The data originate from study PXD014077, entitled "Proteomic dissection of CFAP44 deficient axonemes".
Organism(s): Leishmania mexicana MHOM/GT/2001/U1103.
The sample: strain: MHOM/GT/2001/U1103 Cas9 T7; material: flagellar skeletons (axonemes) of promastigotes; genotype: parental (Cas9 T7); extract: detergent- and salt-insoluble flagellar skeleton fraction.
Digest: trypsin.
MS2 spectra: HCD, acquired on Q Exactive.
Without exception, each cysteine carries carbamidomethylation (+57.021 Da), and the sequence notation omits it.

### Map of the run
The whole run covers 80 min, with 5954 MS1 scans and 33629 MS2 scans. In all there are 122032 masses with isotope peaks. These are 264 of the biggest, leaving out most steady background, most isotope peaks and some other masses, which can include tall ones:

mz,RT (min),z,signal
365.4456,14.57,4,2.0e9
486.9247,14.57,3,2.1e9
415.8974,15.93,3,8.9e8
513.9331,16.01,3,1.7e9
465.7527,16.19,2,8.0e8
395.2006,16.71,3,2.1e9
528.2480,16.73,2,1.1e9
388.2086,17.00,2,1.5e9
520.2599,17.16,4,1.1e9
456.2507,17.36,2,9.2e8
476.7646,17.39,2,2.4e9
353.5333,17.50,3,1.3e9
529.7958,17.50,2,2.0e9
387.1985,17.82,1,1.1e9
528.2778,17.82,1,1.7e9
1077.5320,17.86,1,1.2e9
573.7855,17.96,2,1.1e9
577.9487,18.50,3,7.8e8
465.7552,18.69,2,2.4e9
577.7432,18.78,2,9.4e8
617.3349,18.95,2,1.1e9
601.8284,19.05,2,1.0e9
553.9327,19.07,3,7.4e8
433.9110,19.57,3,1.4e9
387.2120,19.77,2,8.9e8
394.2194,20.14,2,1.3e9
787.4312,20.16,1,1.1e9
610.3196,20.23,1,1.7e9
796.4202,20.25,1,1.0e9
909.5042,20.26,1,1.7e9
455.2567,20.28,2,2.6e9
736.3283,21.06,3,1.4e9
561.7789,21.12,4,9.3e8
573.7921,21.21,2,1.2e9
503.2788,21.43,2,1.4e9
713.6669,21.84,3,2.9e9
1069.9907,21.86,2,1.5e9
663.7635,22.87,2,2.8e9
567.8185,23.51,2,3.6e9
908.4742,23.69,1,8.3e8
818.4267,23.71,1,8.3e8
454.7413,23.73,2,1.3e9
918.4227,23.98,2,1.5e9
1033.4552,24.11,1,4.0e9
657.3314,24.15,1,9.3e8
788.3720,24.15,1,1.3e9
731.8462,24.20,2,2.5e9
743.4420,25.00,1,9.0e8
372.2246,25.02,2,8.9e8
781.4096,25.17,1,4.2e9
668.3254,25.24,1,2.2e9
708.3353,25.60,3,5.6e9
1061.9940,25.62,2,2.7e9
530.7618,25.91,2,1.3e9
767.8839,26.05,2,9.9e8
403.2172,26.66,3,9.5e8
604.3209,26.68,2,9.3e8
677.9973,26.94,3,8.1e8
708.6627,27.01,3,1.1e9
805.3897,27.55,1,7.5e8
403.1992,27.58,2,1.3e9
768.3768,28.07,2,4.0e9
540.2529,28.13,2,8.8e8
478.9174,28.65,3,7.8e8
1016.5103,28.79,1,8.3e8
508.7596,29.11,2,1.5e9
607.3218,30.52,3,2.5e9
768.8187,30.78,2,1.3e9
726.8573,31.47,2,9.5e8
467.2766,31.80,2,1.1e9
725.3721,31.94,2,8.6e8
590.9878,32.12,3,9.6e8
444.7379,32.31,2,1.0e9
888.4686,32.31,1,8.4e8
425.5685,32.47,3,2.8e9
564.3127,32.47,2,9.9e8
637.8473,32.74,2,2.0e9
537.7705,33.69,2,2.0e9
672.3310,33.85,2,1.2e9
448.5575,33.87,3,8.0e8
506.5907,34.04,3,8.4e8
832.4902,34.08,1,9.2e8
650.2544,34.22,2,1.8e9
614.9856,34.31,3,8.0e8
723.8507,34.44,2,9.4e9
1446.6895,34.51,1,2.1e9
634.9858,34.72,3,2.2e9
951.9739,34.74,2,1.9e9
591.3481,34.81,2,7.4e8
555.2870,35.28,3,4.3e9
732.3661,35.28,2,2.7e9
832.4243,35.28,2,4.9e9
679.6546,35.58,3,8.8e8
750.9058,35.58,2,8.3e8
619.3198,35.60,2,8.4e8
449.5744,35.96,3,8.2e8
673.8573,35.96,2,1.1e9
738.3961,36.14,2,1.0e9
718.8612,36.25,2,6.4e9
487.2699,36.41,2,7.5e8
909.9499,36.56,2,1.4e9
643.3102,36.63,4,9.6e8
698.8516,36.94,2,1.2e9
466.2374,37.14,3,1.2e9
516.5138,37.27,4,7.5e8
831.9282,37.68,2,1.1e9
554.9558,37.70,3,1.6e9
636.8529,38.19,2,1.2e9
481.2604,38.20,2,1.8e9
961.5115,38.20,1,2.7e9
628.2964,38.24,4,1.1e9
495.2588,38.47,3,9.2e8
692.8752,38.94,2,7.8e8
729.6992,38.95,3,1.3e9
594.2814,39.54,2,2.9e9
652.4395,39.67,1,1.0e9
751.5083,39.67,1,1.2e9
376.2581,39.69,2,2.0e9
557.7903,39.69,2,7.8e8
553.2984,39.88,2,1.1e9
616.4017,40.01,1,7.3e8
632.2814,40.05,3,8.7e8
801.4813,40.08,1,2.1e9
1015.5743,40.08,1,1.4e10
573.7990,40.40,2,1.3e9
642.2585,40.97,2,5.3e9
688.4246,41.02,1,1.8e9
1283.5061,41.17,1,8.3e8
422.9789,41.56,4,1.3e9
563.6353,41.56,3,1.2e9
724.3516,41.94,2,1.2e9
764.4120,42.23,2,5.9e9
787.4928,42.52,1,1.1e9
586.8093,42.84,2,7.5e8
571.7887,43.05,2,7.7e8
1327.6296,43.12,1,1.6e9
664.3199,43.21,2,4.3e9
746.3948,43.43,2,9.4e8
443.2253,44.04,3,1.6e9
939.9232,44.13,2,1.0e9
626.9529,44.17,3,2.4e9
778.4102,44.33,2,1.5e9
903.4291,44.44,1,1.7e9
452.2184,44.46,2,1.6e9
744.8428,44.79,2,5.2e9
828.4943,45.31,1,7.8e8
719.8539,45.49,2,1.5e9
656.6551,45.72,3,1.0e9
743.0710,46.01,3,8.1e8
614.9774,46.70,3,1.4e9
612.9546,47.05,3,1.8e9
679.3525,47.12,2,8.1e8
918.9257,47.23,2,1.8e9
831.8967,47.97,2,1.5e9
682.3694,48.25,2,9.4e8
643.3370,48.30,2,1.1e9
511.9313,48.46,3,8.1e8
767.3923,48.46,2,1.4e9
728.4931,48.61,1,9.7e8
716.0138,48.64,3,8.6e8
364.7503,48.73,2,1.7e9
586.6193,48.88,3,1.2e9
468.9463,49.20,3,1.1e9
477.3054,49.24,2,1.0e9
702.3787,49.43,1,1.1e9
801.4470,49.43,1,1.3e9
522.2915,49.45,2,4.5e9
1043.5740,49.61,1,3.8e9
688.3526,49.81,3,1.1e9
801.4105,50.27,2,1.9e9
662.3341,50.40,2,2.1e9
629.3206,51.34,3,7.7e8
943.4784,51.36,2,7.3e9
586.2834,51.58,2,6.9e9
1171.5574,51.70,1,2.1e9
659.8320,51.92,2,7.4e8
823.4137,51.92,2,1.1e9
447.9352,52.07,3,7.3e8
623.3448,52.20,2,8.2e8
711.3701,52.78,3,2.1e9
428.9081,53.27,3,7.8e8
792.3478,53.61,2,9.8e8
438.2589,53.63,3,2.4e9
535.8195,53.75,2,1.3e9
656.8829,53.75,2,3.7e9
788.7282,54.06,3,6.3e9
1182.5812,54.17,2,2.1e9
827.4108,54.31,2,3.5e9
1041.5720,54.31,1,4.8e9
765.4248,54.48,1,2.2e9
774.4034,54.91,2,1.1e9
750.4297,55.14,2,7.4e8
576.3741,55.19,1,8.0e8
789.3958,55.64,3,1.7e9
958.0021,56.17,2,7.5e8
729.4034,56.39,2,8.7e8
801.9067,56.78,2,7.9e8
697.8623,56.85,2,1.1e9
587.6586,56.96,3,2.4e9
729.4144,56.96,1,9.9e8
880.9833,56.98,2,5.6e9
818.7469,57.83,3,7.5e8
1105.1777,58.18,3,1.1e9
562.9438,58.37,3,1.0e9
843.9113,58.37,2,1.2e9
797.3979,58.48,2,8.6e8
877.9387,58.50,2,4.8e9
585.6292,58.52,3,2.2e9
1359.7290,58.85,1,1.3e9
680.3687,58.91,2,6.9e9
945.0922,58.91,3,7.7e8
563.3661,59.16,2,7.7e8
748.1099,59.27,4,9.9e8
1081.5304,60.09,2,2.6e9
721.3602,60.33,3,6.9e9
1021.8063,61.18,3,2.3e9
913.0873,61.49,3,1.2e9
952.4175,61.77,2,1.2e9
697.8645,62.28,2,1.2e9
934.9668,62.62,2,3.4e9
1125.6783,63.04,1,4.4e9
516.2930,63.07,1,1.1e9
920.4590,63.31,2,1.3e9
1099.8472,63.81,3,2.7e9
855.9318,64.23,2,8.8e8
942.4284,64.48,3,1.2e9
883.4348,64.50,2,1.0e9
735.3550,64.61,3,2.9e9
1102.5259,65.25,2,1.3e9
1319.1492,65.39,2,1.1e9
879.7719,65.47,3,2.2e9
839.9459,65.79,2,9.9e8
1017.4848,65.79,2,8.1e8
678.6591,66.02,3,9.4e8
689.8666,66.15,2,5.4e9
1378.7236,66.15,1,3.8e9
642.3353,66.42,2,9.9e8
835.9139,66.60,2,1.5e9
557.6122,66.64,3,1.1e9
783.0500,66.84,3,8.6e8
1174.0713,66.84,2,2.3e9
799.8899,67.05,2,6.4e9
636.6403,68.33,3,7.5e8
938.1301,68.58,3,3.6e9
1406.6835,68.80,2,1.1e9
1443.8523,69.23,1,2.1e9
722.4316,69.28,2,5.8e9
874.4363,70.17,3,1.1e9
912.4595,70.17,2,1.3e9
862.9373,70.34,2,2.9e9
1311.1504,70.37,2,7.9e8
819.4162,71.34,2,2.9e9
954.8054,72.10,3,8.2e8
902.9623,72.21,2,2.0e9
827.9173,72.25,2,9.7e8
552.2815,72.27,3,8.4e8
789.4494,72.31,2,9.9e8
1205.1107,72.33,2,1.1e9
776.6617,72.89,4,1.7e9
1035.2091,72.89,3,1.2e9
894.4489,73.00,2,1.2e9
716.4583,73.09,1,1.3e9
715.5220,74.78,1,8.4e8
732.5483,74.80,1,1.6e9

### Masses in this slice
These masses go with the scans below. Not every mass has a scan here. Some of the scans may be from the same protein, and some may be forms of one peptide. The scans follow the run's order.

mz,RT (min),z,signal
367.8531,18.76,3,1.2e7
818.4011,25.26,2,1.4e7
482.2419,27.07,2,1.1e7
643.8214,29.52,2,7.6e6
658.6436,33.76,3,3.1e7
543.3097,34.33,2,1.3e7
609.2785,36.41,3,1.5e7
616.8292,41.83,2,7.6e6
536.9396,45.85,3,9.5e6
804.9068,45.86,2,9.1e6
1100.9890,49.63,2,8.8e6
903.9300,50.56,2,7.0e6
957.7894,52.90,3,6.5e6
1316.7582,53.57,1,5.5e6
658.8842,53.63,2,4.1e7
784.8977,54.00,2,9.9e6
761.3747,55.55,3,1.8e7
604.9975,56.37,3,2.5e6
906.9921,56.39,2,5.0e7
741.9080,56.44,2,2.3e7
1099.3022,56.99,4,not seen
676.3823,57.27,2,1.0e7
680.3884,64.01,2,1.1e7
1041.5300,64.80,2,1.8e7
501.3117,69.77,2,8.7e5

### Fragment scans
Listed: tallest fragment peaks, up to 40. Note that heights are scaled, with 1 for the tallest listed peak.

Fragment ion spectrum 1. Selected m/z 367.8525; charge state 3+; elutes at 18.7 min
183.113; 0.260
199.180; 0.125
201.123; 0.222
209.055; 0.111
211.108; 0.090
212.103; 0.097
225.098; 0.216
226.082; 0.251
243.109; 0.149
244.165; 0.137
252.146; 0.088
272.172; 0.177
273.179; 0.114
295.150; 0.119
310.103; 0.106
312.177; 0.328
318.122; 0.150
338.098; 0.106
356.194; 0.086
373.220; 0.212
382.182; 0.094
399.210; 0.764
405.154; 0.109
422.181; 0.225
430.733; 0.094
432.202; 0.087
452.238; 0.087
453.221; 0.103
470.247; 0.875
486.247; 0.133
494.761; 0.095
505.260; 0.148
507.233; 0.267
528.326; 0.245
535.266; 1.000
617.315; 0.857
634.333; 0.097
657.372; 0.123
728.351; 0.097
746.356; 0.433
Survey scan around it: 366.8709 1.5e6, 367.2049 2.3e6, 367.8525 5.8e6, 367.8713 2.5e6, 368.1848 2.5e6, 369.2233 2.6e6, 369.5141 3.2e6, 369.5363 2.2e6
Assignment: LNQEFASHR - 0.99
Protein: Uncharacterized protein (LMXM_34_2400, E9B6C0)
Matched peaks:
mz,ion
211.108,b2-NH3
225.098,int(SH)
243.109,int(NQ)
295.150,y2-NH3
312.177,y2
356.194,b3
382.182,y3-NH3
399.210,y3
452.238,y4-H2O
453.221,y4-NH3
470.247,y4
617.315,y5
728.351,y6-H2O
746.356,y6

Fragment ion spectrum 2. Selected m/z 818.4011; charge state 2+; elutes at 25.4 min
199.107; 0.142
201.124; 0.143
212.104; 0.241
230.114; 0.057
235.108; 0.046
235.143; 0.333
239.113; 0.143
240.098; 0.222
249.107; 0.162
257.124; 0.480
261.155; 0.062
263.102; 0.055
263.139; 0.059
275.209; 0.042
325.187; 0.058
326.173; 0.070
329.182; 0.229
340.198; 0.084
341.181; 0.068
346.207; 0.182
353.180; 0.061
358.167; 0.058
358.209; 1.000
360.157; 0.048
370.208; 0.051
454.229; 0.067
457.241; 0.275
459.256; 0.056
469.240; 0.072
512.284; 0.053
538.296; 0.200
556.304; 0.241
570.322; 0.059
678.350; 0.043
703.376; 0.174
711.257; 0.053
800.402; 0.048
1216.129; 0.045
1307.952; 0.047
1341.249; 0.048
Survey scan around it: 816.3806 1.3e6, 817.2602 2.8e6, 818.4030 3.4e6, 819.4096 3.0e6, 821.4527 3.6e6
Assignment: no peptide assigned

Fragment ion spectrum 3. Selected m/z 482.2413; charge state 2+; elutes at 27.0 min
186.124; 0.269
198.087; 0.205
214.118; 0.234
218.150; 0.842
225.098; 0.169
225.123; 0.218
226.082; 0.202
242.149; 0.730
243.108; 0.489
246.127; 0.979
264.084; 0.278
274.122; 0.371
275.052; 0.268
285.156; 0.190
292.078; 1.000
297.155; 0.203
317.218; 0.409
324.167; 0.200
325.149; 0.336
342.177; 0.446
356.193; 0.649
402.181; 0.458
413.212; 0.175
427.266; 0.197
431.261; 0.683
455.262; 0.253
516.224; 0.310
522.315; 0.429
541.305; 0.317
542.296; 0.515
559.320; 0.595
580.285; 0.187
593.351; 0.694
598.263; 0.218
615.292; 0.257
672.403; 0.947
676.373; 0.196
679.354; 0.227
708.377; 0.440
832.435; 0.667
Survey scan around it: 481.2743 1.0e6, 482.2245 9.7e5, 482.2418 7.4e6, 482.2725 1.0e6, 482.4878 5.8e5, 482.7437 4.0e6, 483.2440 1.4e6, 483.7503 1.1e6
Assignment: MCIQNVAK - 0.99
Protein: Coatomer subunit alpha (LMXM_33_4310, E9B5M6)
Matched peaks:
mz,ion
218.150,y2
264.084,a2
285.156,int(NVA)
292.078,b2
317.218,y3
342.177,int(QNV)
356.193,int(IQN)
402.181,int(CIQ)
413.212,int(QNVA)
431.261,y4
455.262,int(IQNV)
516.224,int(CIQN)
542.296,y5-NH3
559.320,y5
672.403,y6
832.435,y7

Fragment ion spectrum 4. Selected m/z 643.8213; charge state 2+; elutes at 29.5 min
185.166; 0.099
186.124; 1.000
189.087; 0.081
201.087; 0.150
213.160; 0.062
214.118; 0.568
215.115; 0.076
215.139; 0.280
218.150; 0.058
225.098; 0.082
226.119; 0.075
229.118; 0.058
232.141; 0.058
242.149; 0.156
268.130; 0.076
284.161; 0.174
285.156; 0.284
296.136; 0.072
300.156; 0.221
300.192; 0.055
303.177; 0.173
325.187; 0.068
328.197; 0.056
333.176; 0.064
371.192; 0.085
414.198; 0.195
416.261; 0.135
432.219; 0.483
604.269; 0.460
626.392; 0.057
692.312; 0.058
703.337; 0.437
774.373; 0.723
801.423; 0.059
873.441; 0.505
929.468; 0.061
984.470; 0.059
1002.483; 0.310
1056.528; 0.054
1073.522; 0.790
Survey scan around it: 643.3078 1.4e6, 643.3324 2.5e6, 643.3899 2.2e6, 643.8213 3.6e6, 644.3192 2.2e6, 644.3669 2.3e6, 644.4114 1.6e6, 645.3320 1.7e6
Assignment: NVAEVAVGDEAGR - 0.99
Protein: Uncharacterized protein (LMXM_34_2400, E9B6C0)
Matched peaks:
mz,ion
186.124,a2
201.087,int(AE)
214.118,b2
215.115,y2-NH3
229.118,int(EV)
232.141,y2
268.130,b3-NH3
285.156,b3
300.156,int(VAE)
303.177,y3
371.192,int(AEVA)
414.198,b4
432.219,y4
604.269,y6
703.337,y7
774.373,y8
873.441,y9
984.470,b10
1002.483,y10
1073.522,y11

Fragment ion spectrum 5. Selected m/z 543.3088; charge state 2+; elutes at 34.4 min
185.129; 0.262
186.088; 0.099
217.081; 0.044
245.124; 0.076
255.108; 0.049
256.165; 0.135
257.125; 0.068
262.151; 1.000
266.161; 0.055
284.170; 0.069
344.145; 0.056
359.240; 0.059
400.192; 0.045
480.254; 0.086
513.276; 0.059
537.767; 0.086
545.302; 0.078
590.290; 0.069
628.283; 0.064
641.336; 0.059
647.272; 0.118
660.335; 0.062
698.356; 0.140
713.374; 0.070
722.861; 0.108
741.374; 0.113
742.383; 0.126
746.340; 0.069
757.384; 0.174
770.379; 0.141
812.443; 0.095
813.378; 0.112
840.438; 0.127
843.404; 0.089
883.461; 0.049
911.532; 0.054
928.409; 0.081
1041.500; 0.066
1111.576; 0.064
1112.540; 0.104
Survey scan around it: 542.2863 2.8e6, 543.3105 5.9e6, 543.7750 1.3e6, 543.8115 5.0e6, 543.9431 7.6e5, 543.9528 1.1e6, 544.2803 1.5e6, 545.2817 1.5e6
Assignment: GQALVGYLHK - 0.90
Protein: Coatomer subunit alpha (LMXM_33_4310, E9B5M6)
Matched peaks:
mz,ion
186.088,b2
257.125,b3
266.161,y2-H2O
284.170,y2

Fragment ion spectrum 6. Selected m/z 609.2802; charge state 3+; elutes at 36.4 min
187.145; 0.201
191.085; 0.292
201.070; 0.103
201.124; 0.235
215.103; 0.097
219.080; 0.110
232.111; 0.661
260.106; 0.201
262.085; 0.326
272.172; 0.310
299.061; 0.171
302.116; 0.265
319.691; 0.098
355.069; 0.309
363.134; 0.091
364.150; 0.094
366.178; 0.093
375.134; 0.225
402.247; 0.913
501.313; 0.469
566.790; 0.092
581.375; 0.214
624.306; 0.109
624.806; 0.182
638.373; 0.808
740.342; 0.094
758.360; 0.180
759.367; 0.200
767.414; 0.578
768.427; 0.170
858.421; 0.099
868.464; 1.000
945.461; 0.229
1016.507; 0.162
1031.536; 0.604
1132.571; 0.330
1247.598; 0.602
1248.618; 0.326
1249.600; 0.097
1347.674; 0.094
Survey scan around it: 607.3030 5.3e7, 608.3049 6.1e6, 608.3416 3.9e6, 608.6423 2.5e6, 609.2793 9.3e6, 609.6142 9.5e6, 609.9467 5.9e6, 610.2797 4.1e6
Assignment: MSTCVDTYTEHVGAVR - 0.99
Protein: Coatomer subunit alpha (LMXM_33_4310, E9B5M6)
Matched peaks:
mz,ion
191.085,a2
201.070,b2-H2O
215.103,int(VD)
219.080,b2
232.111,int(CV-CO)
260.106,int(CV)
262.085,int(TC)
302.116,b3-H2O
319.691,y6++
366.178,int(EHV)
375.134,int(CVD)
402.247,y4
501.313,y5
566.790,y10++
624.306,y11++
638.373,y6
767.414,y7
868.464,y8
1031.536,y9
1132.571,y10
1247.598,y11

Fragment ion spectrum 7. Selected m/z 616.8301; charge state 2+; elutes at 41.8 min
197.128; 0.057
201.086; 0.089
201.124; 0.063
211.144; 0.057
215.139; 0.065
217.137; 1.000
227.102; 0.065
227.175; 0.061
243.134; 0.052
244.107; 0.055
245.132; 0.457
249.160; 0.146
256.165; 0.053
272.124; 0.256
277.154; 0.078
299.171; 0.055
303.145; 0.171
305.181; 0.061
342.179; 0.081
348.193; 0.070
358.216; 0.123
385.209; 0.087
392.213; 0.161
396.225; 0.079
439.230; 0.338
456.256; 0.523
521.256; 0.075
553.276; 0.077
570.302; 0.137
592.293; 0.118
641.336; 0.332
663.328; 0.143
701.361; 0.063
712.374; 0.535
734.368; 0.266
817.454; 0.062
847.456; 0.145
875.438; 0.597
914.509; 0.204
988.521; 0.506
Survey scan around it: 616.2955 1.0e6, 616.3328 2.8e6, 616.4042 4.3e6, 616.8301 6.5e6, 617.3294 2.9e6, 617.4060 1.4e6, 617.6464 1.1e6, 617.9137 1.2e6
Assignment: MILYAANPPSR - 0.99
Protein: Uncharacterized protein (LMXM_34_2400, E9B6C0)
Matched peaks:
mz,ion
217.137,a2
227.175,int(IL)
245.132,b2
249.160,int(LY-CO)
277.154,int(LY)
342.179,y3-NH3
348.193,int(LYA)
358.216,b3
439.230,y4-NH3
456.256,y4
553.276,y5-NH3
570.302,y5
641.336,y6
712.374,y7
875.438,y8
988.521,y9

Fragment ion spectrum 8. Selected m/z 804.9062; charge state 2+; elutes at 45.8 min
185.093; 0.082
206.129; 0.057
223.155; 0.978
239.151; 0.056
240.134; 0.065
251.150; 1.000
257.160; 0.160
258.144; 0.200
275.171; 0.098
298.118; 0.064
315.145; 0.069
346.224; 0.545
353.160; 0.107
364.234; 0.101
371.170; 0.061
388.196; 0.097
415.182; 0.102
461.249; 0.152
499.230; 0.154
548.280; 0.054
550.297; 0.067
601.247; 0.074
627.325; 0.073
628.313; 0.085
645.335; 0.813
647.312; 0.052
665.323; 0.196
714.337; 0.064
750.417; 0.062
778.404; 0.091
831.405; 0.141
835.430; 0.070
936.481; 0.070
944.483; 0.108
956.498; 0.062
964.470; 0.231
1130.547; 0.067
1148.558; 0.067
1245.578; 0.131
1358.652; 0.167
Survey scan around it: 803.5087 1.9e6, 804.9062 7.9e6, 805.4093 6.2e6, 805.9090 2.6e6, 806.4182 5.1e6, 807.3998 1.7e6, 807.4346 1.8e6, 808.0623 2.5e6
Assignment: HLLGEDIGEPSWQK - 0.99
Protein: Uncharacterized protein (LMXM_34_2400, E9B6C0)
Matched peaks:
mz,ion
185.093,int(PS)
223.155,a2
251.150,b2
257.160,y2-H2O
258.144,y2-NH3
275.171,y2
315.145,int(WQ)
346.224,b3-H2O
353.160,int(PSW-H2O)
364.234,b3
371.170,int(PSW)
415.182,int(LGED)
461.249,y3
499.230,int(PSWQ)
548.280,y4
550.297,b5
627.325,y5-H2O
628.313,y5-NH3
645.335,y5
647.312,b6-H2O
665.323,b6
750.417,a7
778.404,b7
831.405,y7
835.430,b8
936.481,a9
944.483,y8
964.470,b9
1130.547,b11-H2O
1148.558,b11
1245.578,y11
1358.652,y12

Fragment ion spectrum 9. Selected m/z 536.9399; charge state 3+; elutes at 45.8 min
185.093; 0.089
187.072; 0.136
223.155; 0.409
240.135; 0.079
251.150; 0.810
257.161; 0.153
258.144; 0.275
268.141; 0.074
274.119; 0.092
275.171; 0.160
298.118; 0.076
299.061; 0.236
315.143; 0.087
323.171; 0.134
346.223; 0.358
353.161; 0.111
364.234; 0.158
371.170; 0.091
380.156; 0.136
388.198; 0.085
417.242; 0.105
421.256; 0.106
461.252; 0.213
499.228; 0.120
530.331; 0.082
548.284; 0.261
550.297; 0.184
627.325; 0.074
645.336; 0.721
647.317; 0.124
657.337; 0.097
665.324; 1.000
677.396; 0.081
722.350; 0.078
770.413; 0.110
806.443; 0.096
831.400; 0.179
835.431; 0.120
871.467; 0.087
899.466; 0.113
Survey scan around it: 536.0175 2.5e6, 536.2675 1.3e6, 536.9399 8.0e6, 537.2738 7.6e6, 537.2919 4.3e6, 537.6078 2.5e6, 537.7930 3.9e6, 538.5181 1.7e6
The same neutral mass as scan 8, at another charge and at about the same time. Shared peaks include scan 8's b5, b6, b8, y2, y3, y4, y5 and y7.
Assignment: HLLGEDIGEPSWQK - 0.99
Protein: Uncharacterized protein (LMXM_34_2400, E9B6C0)
Matched peaks:
mz,ion
185.093,int(PS)
187.072,int(GE)
223.155,a2
251.150,b2
257.161,y2-H2O
258.144,y2-NH3
274.119,int(SW)
275.171,y2
315.143,int(WQ)
323.171,y5++
346.223,b3-H2O
353.161,int(PSW-H2O)
364.234,b3
371.170,int(PSW)
421.256,b4
461.252,y3
499.228,int(PSWQ)
548.284,y4
550.297,b5
627.325,y5-H2O
645.336,y5
647.317,b6-H2O
665.324,b6
831.400,y7
835.431,b8

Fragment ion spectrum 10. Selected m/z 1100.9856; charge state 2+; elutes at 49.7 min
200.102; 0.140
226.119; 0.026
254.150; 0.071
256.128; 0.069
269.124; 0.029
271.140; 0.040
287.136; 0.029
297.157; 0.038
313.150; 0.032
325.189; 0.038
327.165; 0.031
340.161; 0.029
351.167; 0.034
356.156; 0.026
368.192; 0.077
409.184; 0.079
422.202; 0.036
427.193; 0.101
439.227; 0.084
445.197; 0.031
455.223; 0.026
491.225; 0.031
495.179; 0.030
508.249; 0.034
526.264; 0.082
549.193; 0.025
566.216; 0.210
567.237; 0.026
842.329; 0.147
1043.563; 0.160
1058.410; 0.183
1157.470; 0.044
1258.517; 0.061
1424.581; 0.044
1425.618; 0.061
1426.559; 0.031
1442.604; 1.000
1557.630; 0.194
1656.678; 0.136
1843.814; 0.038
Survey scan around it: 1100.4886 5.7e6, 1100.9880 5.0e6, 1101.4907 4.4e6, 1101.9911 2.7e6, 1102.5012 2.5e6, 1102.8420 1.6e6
Assignment: GAAASSVVDPSTVSEFEACCR as its M+1 isotope - 0.99
Protein: Uncharacterized protein (LMXM_34_2400, E9B6C0)
Matched peaks:
mz,ion
200.102,b3
271.140,b4
340.161,b5-H2O
427.193,b6-H2O
495.179,y3
526.264,b7-H2O
549.193,y4-NH3
566.216,y4
842.329,y6
1058.410,y8
1157.470,y9
1258.517,y10
1424.581,y12-H2O
1442.604,y12
1557.630,y13

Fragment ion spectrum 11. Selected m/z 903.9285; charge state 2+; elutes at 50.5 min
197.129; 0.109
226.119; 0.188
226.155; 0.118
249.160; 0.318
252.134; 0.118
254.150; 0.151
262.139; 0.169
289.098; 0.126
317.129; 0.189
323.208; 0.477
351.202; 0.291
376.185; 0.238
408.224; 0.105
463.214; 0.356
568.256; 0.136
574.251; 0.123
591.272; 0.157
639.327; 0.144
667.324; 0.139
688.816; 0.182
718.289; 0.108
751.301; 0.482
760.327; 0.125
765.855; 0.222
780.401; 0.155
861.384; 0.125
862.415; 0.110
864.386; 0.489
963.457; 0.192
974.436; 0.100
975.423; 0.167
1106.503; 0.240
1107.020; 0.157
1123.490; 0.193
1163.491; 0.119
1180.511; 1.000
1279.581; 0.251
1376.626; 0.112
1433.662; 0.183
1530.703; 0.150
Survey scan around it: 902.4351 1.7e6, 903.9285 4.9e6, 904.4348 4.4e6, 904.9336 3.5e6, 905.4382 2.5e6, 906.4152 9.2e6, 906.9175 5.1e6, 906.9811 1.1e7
Assignment: IYPGPVGCVLCQSNDK - 0.99
Protein: Coatomer subunit alpha (LMXM_33_4310, E9B5M6)
Matched peaks:
mz,ion
197.129,int(PV)
249.160,a2
252.134,int(PGP)
254.150,int(GPV)
262.139,y2
289.098,int(CQ)
317.129,int(VGC)
351.202,int(PGPV)
376.185,y3
408.224,int(PGPVG)
463.214,y4
568.256,int(PGPVGC)
574.251,y5-NH3
591.272,y5
688.816,y12++
751.301,y6
765.855,y14++
864.386,y7
963.457,y8
1123.490,y9
1163.491,y10-NH3
1180.511,y10
1279.581,y11
1376.626,y12
1433.662,y13
1530.703,y14

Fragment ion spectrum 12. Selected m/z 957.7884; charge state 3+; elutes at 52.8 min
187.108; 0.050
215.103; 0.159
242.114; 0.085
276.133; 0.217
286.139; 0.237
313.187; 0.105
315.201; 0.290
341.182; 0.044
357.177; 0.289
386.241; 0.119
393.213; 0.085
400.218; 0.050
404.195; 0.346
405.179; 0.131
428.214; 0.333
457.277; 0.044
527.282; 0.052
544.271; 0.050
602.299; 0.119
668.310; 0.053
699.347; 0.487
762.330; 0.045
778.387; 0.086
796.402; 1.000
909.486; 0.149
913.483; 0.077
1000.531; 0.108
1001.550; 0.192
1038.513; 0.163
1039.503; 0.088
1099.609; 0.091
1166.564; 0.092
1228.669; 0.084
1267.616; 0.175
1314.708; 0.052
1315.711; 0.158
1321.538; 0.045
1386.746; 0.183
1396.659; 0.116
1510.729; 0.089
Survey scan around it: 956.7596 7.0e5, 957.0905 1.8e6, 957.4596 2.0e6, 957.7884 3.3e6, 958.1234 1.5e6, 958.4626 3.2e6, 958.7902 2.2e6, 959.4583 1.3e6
Assignment: STADGQYLCSHTPTCLAVLPPPTPCK - 0.60
Protein: Uncharacterized protein (LMXM_34_2400, E9B6C0), if the peptide is right
Matched peaks:
mz,ion
242.114,b3-H2O
393.213,int(PPPT)
404.195,y3
602.299,y5
699.347,y6
778.387,y7-H2O
796.402,y7
909.486,y8
1321.538,b12
Probably mixed in: DVAAAVASGAVSSAAQVAAPAK (2+), giving b2 215.103, b3 286.139, y3 315.201, b4 357.177, y4 386.241, b5 428.214, y5 457.277, b6 527.282, y12 1099.609, y15 1314.708

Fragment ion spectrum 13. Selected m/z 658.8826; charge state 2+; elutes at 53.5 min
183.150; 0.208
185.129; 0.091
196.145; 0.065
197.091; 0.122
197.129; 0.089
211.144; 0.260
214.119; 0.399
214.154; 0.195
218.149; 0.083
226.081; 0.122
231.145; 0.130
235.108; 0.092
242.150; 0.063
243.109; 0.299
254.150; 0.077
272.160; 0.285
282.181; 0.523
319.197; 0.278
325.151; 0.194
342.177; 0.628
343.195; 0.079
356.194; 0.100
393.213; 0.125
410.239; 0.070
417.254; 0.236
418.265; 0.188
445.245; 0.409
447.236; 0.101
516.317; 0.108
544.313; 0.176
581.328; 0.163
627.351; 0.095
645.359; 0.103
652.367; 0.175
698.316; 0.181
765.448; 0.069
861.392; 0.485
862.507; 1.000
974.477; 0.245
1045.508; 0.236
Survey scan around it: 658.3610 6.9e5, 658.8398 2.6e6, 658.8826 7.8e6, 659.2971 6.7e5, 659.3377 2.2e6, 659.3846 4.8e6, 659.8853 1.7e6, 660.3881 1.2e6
Assignment: VNQLPLAYVTAK - 0.99
Protein: Coatomer subunit alpha (LMXM_33_4310, E9B5M6)
Matched peaks:
mz,ion
197.091,b2-NH3
214.119,b2
218.149,y2
282.181,int(PLA)
319.197,y3
325.151,b3-NH3
342.177,b3
356.194,int(NQL)
418.265,y4
445.245,int(PLAY)
544.313,int(PLAYV)
581.328,y5
645.359,int(PLAYVT)
652.367,y6
765.448,y7
862.507,y8
Probably mixed in: SALALYYQTMR (2+), giving b3 272.160, b4 343.195, y6 861.392, y7 974.477, y8 1045.508

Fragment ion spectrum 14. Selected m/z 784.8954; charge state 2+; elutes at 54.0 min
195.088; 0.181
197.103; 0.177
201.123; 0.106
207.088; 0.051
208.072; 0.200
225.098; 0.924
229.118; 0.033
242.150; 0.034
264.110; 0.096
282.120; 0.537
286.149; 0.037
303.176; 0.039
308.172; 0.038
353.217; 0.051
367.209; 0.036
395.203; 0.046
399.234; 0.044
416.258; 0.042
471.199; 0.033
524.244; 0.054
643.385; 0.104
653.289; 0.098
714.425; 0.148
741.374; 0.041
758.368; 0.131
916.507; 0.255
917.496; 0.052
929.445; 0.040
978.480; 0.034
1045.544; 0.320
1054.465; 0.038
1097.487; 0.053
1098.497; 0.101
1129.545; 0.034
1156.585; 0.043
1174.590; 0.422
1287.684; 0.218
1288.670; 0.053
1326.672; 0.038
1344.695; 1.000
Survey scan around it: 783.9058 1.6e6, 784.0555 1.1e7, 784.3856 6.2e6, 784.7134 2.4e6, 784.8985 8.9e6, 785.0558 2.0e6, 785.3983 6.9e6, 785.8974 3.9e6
Assignment: SHGLEEMAAQVLQR - 0.99
Protein: Coatomer subunit alpha (LMXM_33_4310, E9B5M6)
Matched peaks:
mz,ion
195.088,int(HG)
197.103,a2
207.088,b2-H2O
225.098,b2
242.150,int(LQ)
264.110,b3-H2O
282.120,b3
286.149,y2-NH3
303.176,y2
308.172,int(HGL)
367.209,a4
395.203,b4
399.234,y3-NH3
416.258,y3
524.244,b5
643.385,y5
653.289,b6
714.425,y6
741.374,y13++
916.507,y8
1045.544,y9
1054.465,b10
1156.585,y10-H2O
1174.590,y10
1287.684,y11
1326.672,y12-H2O
1344.695,y12

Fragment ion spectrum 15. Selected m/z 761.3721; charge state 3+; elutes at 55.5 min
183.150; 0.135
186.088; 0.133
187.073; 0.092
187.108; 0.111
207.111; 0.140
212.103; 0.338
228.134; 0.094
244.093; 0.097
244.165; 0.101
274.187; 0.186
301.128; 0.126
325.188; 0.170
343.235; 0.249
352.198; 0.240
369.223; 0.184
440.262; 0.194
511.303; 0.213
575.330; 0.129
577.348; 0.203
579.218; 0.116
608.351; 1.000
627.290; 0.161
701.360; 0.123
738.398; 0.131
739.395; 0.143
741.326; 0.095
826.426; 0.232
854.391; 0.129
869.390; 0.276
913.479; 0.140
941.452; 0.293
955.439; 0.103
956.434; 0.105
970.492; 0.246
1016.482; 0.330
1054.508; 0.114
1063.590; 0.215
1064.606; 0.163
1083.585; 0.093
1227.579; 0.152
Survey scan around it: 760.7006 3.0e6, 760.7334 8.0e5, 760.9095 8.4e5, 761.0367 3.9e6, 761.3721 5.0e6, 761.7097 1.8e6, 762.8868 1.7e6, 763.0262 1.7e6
Assignment: GADFHVNQPLFVTGGDDYTVK as its M+2 isotope - 0.90
Protein: Coatomer subunit alpha (LMXM_33_4310, E9B5M6)
Matched peaks:
mz,ion
244.093,b3
627.290,b6
741.326,b7
854.391,y8
869.390,b8
955.439,y9
956.434,y9 iso1
1054.508,y10

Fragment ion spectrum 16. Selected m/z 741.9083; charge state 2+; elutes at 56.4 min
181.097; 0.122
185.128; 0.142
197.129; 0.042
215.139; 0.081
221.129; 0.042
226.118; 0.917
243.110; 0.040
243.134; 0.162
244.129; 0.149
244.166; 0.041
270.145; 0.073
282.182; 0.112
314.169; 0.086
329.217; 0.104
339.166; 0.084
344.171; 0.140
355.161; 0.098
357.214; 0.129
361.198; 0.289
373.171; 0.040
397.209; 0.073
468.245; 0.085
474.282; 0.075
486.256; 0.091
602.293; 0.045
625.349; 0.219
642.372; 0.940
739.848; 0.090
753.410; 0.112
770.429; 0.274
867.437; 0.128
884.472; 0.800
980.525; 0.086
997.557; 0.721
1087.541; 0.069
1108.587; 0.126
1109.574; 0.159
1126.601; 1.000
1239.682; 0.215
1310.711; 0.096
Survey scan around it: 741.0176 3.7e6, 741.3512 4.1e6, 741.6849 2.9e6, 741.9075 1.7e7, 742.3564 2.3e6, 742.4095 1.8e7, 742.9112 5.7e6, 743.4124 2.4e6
Assignment: ATAIELNQPAIWR - 0.99
Protein: Coatomer subunit alpha (LMXM_33_4310, E9B5M6)
Matched peaks:
mz,ion
185.128,int(AI)
215.139,int(IE-CO)
226.118,b3-H2O
243.110,int(NQ)
243.134,int(IE)
244.129,b3
282.182,int(PAI)
314.169,int(AIE)
329.217,a4
344.171,y2-NH3
357.214,b4
361.198,y2
468.245,b5-H2O
474.282,y3
486.256,b5
625.349,y5-NH3
642.372,y5
753.410,y6-NH3
770.429,y6
884.472,y7
980.525,y8-NH3
997.557,y8
1108.587,y9-H2O
1109.574,y9-NH3
1126.601,y9
1239.682,y10
1310.711,y11

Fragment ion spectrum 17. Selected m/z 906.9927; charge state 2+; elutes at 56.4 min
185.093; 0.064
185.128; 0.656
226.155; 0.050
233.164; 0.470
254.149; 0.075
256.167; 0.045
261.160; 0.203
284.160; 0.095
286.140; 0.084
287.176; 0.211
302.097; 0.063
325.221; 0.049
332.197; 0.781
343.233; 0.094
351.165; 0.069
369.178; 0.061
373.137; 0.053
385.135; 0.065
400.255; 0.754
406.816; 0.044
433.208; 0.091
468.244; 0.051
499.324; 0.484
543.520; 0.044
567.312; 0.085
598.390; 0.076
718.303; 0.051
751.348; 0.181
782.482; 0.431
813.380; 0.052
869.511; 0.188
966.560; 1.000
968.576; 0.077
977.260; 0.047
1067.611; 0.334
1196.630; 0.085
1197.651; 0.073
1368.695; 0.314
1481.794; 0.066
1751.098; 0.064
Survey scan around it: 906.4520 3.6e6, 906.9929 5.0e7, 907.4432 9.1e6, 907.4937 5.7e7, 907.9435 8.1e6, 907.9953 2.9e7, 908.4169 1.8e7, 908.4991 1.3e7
Assignment: AIFIGDETPSPSVVGPVK - 0.99
Protein: Uncharacterized protein (LMXM_34_2400, E9B6C0)
Matched peaks:
mz,ion
185.093,int(PS)
185.128,b2
233.164,int(IF-CO)
254.149,int(VGP)
256.167,int(VVG)
261.160,int(IF)
284.160,int(PSV)
286.140,int(IGD)
302.097,int(GDE)
325.221,y3-H2O
332.197,b3
343.233,y3
369.178,int(PSPS)
400.255,y4
433.208,int(FIGD)
468.244,int(PSPSV)
499.324,y5
567.312,int(PSPSVV)
598.390,y6
782.482,y8
869.511,y9
966.560,y10
1067.611,y11
1368.695,y14
1481.794,y15

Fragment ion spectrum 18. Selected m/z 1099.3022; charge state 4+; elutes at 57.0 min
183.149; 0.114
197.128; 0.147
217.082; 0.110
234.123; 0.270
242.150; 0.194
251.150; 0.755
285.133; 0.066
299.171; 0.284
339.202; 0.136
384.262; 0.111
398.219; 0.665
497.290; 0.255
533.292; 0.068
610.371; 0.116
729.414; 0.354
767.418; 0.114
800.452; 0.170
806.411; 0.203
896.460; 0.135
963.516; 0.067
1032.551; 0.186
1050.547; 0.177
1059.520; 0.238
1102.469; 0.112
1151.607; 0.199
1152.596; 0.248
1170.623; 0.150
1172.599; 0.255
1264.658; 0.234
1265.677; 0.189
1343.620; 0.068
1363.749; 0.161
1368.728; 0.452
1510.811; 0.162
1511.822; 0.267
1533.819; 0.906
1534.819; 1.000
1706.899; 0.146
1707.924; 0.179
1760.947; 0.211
Assignment: LQGIPQSAPQRVESHDDEEPEEAAAPLQPVLYEAHEAALR as its M+3 isotope - 0.55
Protein: Uncharacterized protein (LMXM_34_2400, E9B6C0), if the peptide is right
Matched peaks:
mz,ion
242.150,b2
299.171,b3
339.202,int(IPQ)
767.418,y7
806.411,b15-NH3++
896.460,y8
1059.520,y9
1172.599,y10
1368.728,y12
1706.899,y15
1760.947,y16-NH3

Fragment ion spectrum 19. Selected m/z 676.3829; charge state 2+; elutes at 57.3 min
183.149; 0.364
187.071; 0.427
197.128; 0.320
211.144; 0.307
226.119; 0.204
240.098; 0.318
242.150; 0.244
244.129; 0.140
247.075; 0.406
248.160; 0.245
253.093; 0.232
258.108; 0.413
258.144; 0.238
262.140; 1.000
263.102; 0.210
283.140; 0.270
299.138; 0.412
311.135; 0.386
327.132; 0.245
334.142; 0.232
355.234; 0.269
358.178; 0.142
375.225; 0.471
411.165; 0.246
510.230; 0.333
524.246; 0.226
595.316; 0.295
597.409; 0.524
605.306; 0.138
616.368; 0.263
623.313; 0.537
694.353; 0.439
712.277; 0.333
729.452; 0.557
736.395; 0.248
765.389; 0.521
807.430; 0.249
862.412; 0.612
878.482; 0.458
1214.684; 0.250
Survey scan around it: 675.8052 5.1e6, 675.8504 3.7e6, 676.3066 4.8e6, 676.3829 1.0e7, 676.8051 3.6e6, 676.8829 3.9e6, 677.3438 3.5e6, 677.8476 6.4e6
Assignment: LN[Deamidated]GTHVLAAVLDK - 0.95
Protein: Uncharacterized protein (LMXM_34_2400, E9B6C0)
Matched peaks:
mz,ion
242.150,int(AAV)
244.129,y2-H2O
258.144,a3
262.140,y2
355.234,int(VLAA)
375.225,y3
411.165,int(N[Deamidated]GTH)
524.246,b5
595.316,a6
605.306,b6-H2O
616.368,y6
623.313,b6
729.452,y7
736.395,b7
807.430,b8
878.482,b9

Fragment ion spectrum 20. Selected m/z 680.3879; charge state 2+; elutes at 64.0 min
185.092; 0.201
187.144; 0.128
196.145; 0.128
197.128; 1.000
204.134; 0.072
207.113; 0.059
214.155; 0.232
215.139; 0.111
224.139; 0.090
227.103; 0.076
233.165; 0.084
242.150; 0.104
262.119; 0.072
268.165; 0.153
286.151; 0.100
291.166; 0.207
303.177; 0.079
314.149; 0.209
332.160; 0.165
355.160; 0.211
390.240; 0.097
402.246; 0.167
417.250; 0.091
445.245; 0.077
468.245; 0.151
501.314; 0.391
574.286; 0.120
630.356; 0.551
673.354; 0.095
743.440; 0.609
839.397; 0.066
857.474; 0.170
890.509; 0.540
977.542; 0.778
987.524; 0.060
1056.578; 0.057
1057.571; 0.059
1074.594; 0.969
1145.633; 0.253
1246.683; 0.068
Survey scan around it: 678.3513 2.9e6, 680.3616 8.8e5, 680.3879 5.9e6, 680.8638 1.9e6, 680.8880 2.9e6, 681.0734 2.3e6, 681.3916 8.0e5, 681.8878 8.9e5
Assignment: LTAPSFLEVVQR - 0.99
Protein: Uncharacterized protein (LMXM_34_2400, E9B6C0)
Matched peaks:
mz,ion
185.092,int(PS)
187.144,a2
197.128,b2-H2O
215.139,b2
268.165,b3-H2O
286.151,y2-NH3
303.177,y2
314.149,int(PSF-H2O)
332.160,int(PSF)
402.246,y3
445.245,int(PSFL)
501.314,y4
574.286,int(PSFLE)
630.356,y5
673.354,int(PSFLEV)
743.440,y6
890.509,y7
977.542,y8
1056.578,y9-H2O
1057.571,y9-NH3
1074.594,y9
1145.633,y10
1246.683,y11

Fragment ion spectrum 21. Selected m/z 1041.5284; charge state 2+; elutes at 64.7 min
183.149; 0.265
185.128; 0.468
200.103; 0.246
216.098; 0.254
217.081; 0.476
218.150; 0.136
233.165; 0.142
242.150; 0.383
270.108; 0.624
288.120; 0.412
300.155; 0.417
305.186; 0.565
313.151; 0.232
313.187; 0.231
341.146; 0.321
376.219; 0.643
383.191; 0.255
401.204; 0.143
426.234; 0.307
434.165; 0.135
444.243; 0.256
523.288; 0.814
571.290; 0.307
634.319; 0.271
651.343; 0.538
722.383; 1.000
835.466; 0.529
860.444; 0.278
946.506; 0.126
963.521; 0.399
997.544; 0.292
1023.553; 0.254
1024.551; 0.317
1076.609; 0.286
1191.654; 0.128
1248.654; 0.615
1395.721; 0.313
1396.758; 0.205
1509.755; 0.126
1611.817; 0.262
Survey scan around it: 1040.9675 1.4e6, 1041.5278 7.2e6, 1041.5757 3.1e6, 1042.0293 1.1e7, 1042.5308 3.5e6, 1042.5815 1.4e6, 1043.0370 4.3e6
Assignment: LADTATNFGDIQLAQFASAK - 0.99
Protein: Coatomer subunit alpha (LMXM_33_4310, E9B5M6)
Matched peaks:
mz,ion
185.128,b2
200.103,int(AQ)
216.098,int(TN)
217.081,int(DT)
218.150,y2
242.150,int(IQ)
270.108,int(ADT-H2O)
288.120,int(ADT)
300.155,b3
305.186,y3
313.187,int(QLA)
376.219,y4
383.191,b4-H2O
401.204,b4
434.165,int(NFGD)
523.288,y5
634.319,y6-NH3
651.343,y6
722.383,y7
835.466,y8
946.506,y9-NH3
963.521,y9
1076.609,y10
1191.654,y11
1248.654,y12
1395.721,y13
1509.755,y14

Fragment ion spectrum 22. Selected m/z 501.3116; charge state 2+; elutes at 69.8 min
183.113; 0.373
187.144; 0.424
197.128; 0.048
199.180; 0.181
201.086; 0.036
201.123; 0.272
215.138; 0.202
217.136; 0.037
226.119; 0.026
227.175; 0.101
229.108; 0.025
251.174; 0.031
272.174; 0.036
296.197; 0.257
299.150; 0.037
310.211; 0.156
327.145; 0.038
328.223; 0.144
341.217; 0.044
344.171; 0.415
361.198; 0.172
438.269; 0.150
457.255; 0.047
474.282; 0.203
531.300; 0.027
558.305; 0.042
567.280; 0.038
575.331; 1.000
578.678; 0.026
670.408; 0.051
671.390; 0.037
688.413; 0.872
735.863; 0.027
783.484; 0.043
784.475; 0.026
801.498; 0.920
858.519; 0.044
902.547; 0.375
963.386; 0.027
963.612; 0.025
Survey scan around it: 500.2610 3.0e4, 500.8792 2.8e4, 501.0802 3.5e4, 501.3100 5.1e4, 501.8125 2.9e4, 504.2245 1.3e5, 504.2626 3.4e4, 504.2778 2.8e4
Assignment: VTLLTLWR - 0.99
Protein: Uncharacterized protein (LMXM_34_2400, E9B6C0)
Matched peaks:
mz,ion
183.113,b2-H2O
187.144,int(TL-CO)
197.128,int(TL-H2O)
199.180,int(LL-CO)
201.123,b2
215.138,int(TL)
227.175,int(LL)
296.197,b3-H2O
310.211,int(TLL-H2O)
328.223,int(TLL)
344.171,y2-NH3
361.198,y2
457.255,y3-NH3
474.282,y3
558.305,y4-NH3
575.331,y4
670.408,y5-H2O
671.390,y5-NH3
688.413,y5
783.484,y6-H2O
784.475,y6-NH3
801.498,y6
902.547,y7

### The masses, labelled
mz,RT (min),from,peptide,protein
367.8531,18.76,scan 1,LNQEFASHR,Uncharacterized protein (E9B6C0)
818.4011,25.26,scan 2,unknown,-
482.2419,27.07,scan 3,MCIQNVAK,Coatomer subunit alpha (E9B5M6)
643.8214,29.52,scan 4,NVAEVAVGDEAGR,Uncharacterized protein (E9B6C0)
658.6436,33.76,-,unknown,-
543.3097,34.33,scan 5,GQALVGYLHK,Coatomer subunit alpha (E9B5M6)
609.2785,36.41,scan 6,MSTCVDTYTEHVGAVR,Coatomer subunit alpha (E9B5M6)
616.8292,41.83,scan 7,MILYAANPPSR,Uncharacterized protein (E9B6C0)
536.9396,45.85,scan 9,HLLGEDIGEPSWQK,Uncharacterized protein (E9B6C0)
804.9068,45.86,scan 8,HLLGEDIGEPSWQK,Uncharacterized protein (E9B6C0)
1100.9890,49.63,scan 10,GAAASSVVDPSTVSEFEACCR as its M+1 isotope,Uncharacterized protein (E9B6C0)
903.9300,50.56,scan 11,IYPGPVGCVLCQSNDK,Coatomer subunit alpha (E9B5M6)
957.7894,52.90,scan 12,STADGQYLCSHTPTCLAVLPPPTPCK (uncertain),"Uncharacterized protein (E9B6C0), if the peptide is right"
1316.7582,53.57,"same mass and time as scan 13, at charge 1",VNQLPLAYVTAK,Coatomer subunit alpha (E9B5M6)
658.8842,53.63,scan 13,VNQLPLAYVTAK,Coatomer subunit alpha (E9B5M6)
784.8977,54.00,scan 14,SHGLEEMAAQVLQR,Coatomer subunit alpha (E9B5M6)
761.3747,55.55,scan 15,GADFHVNQPLFVTGGDDYTVK as its M+2 isotope,Coatomer subunit alpha (E9B5M6)
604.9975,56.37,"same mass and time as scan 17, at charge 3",AIFIGDETPSPSVVGPVK,Uncharacterized protein (E9B6C0)
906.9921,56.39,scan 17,AIFIGDETPSPSVVGPVK,Uncharacterized protein (E9B6C0)
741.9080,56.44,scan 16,ATAIELNQPAIWR,Coatomer subunit alpha (E9B5M6)
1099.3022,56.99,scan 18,LQGIPQSAPQRVESHDDEEPEEAAAPLQPVLYEAHEAALR as its M+3 isotope (uncertain),"Uncharacterized protein (E9B6C0), if the peptide is right"
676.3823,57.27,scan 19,LN[Deamidated]GTHVLAAVLDK,Uncharacterized protein (E9B6C0)
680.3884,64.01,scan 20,LTAPSFLEVVQR,Uncharacterized protein (E9B6C0)
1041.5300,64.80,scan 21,LADTATNFGDIQLAQFASAK,Coatomer subunit alpha (E9B5M6)
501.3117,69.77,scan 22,VTLLTLWR,Uncharacterized protein (E9B6C0)

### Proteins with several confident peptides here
- Scans 1, 4, 7, 8, 9, 10, 17, 19, 20 and 22: 9 peptides of Uncharacterized protein (LMXM_34_2400, E9B6C0). These scans cover residues 22-42, 152-164, 269-277, 442-459, 610-620, 1039-1050, 1177-1190 and 1766-1786 of its 1789 residues. Scans 12 and 18 may belong here too.
- Scans 3, 5, 6, 11, 13, 14, 15, 16 and 21: 9 peptides of Coatomer subunit alpha (LMXM_33_4310, E9B5M6). These scans cover residues 40-76, 417-424, 439-454, 608-617, 649-661, 663-682 and 735-760 of its 1196 residues.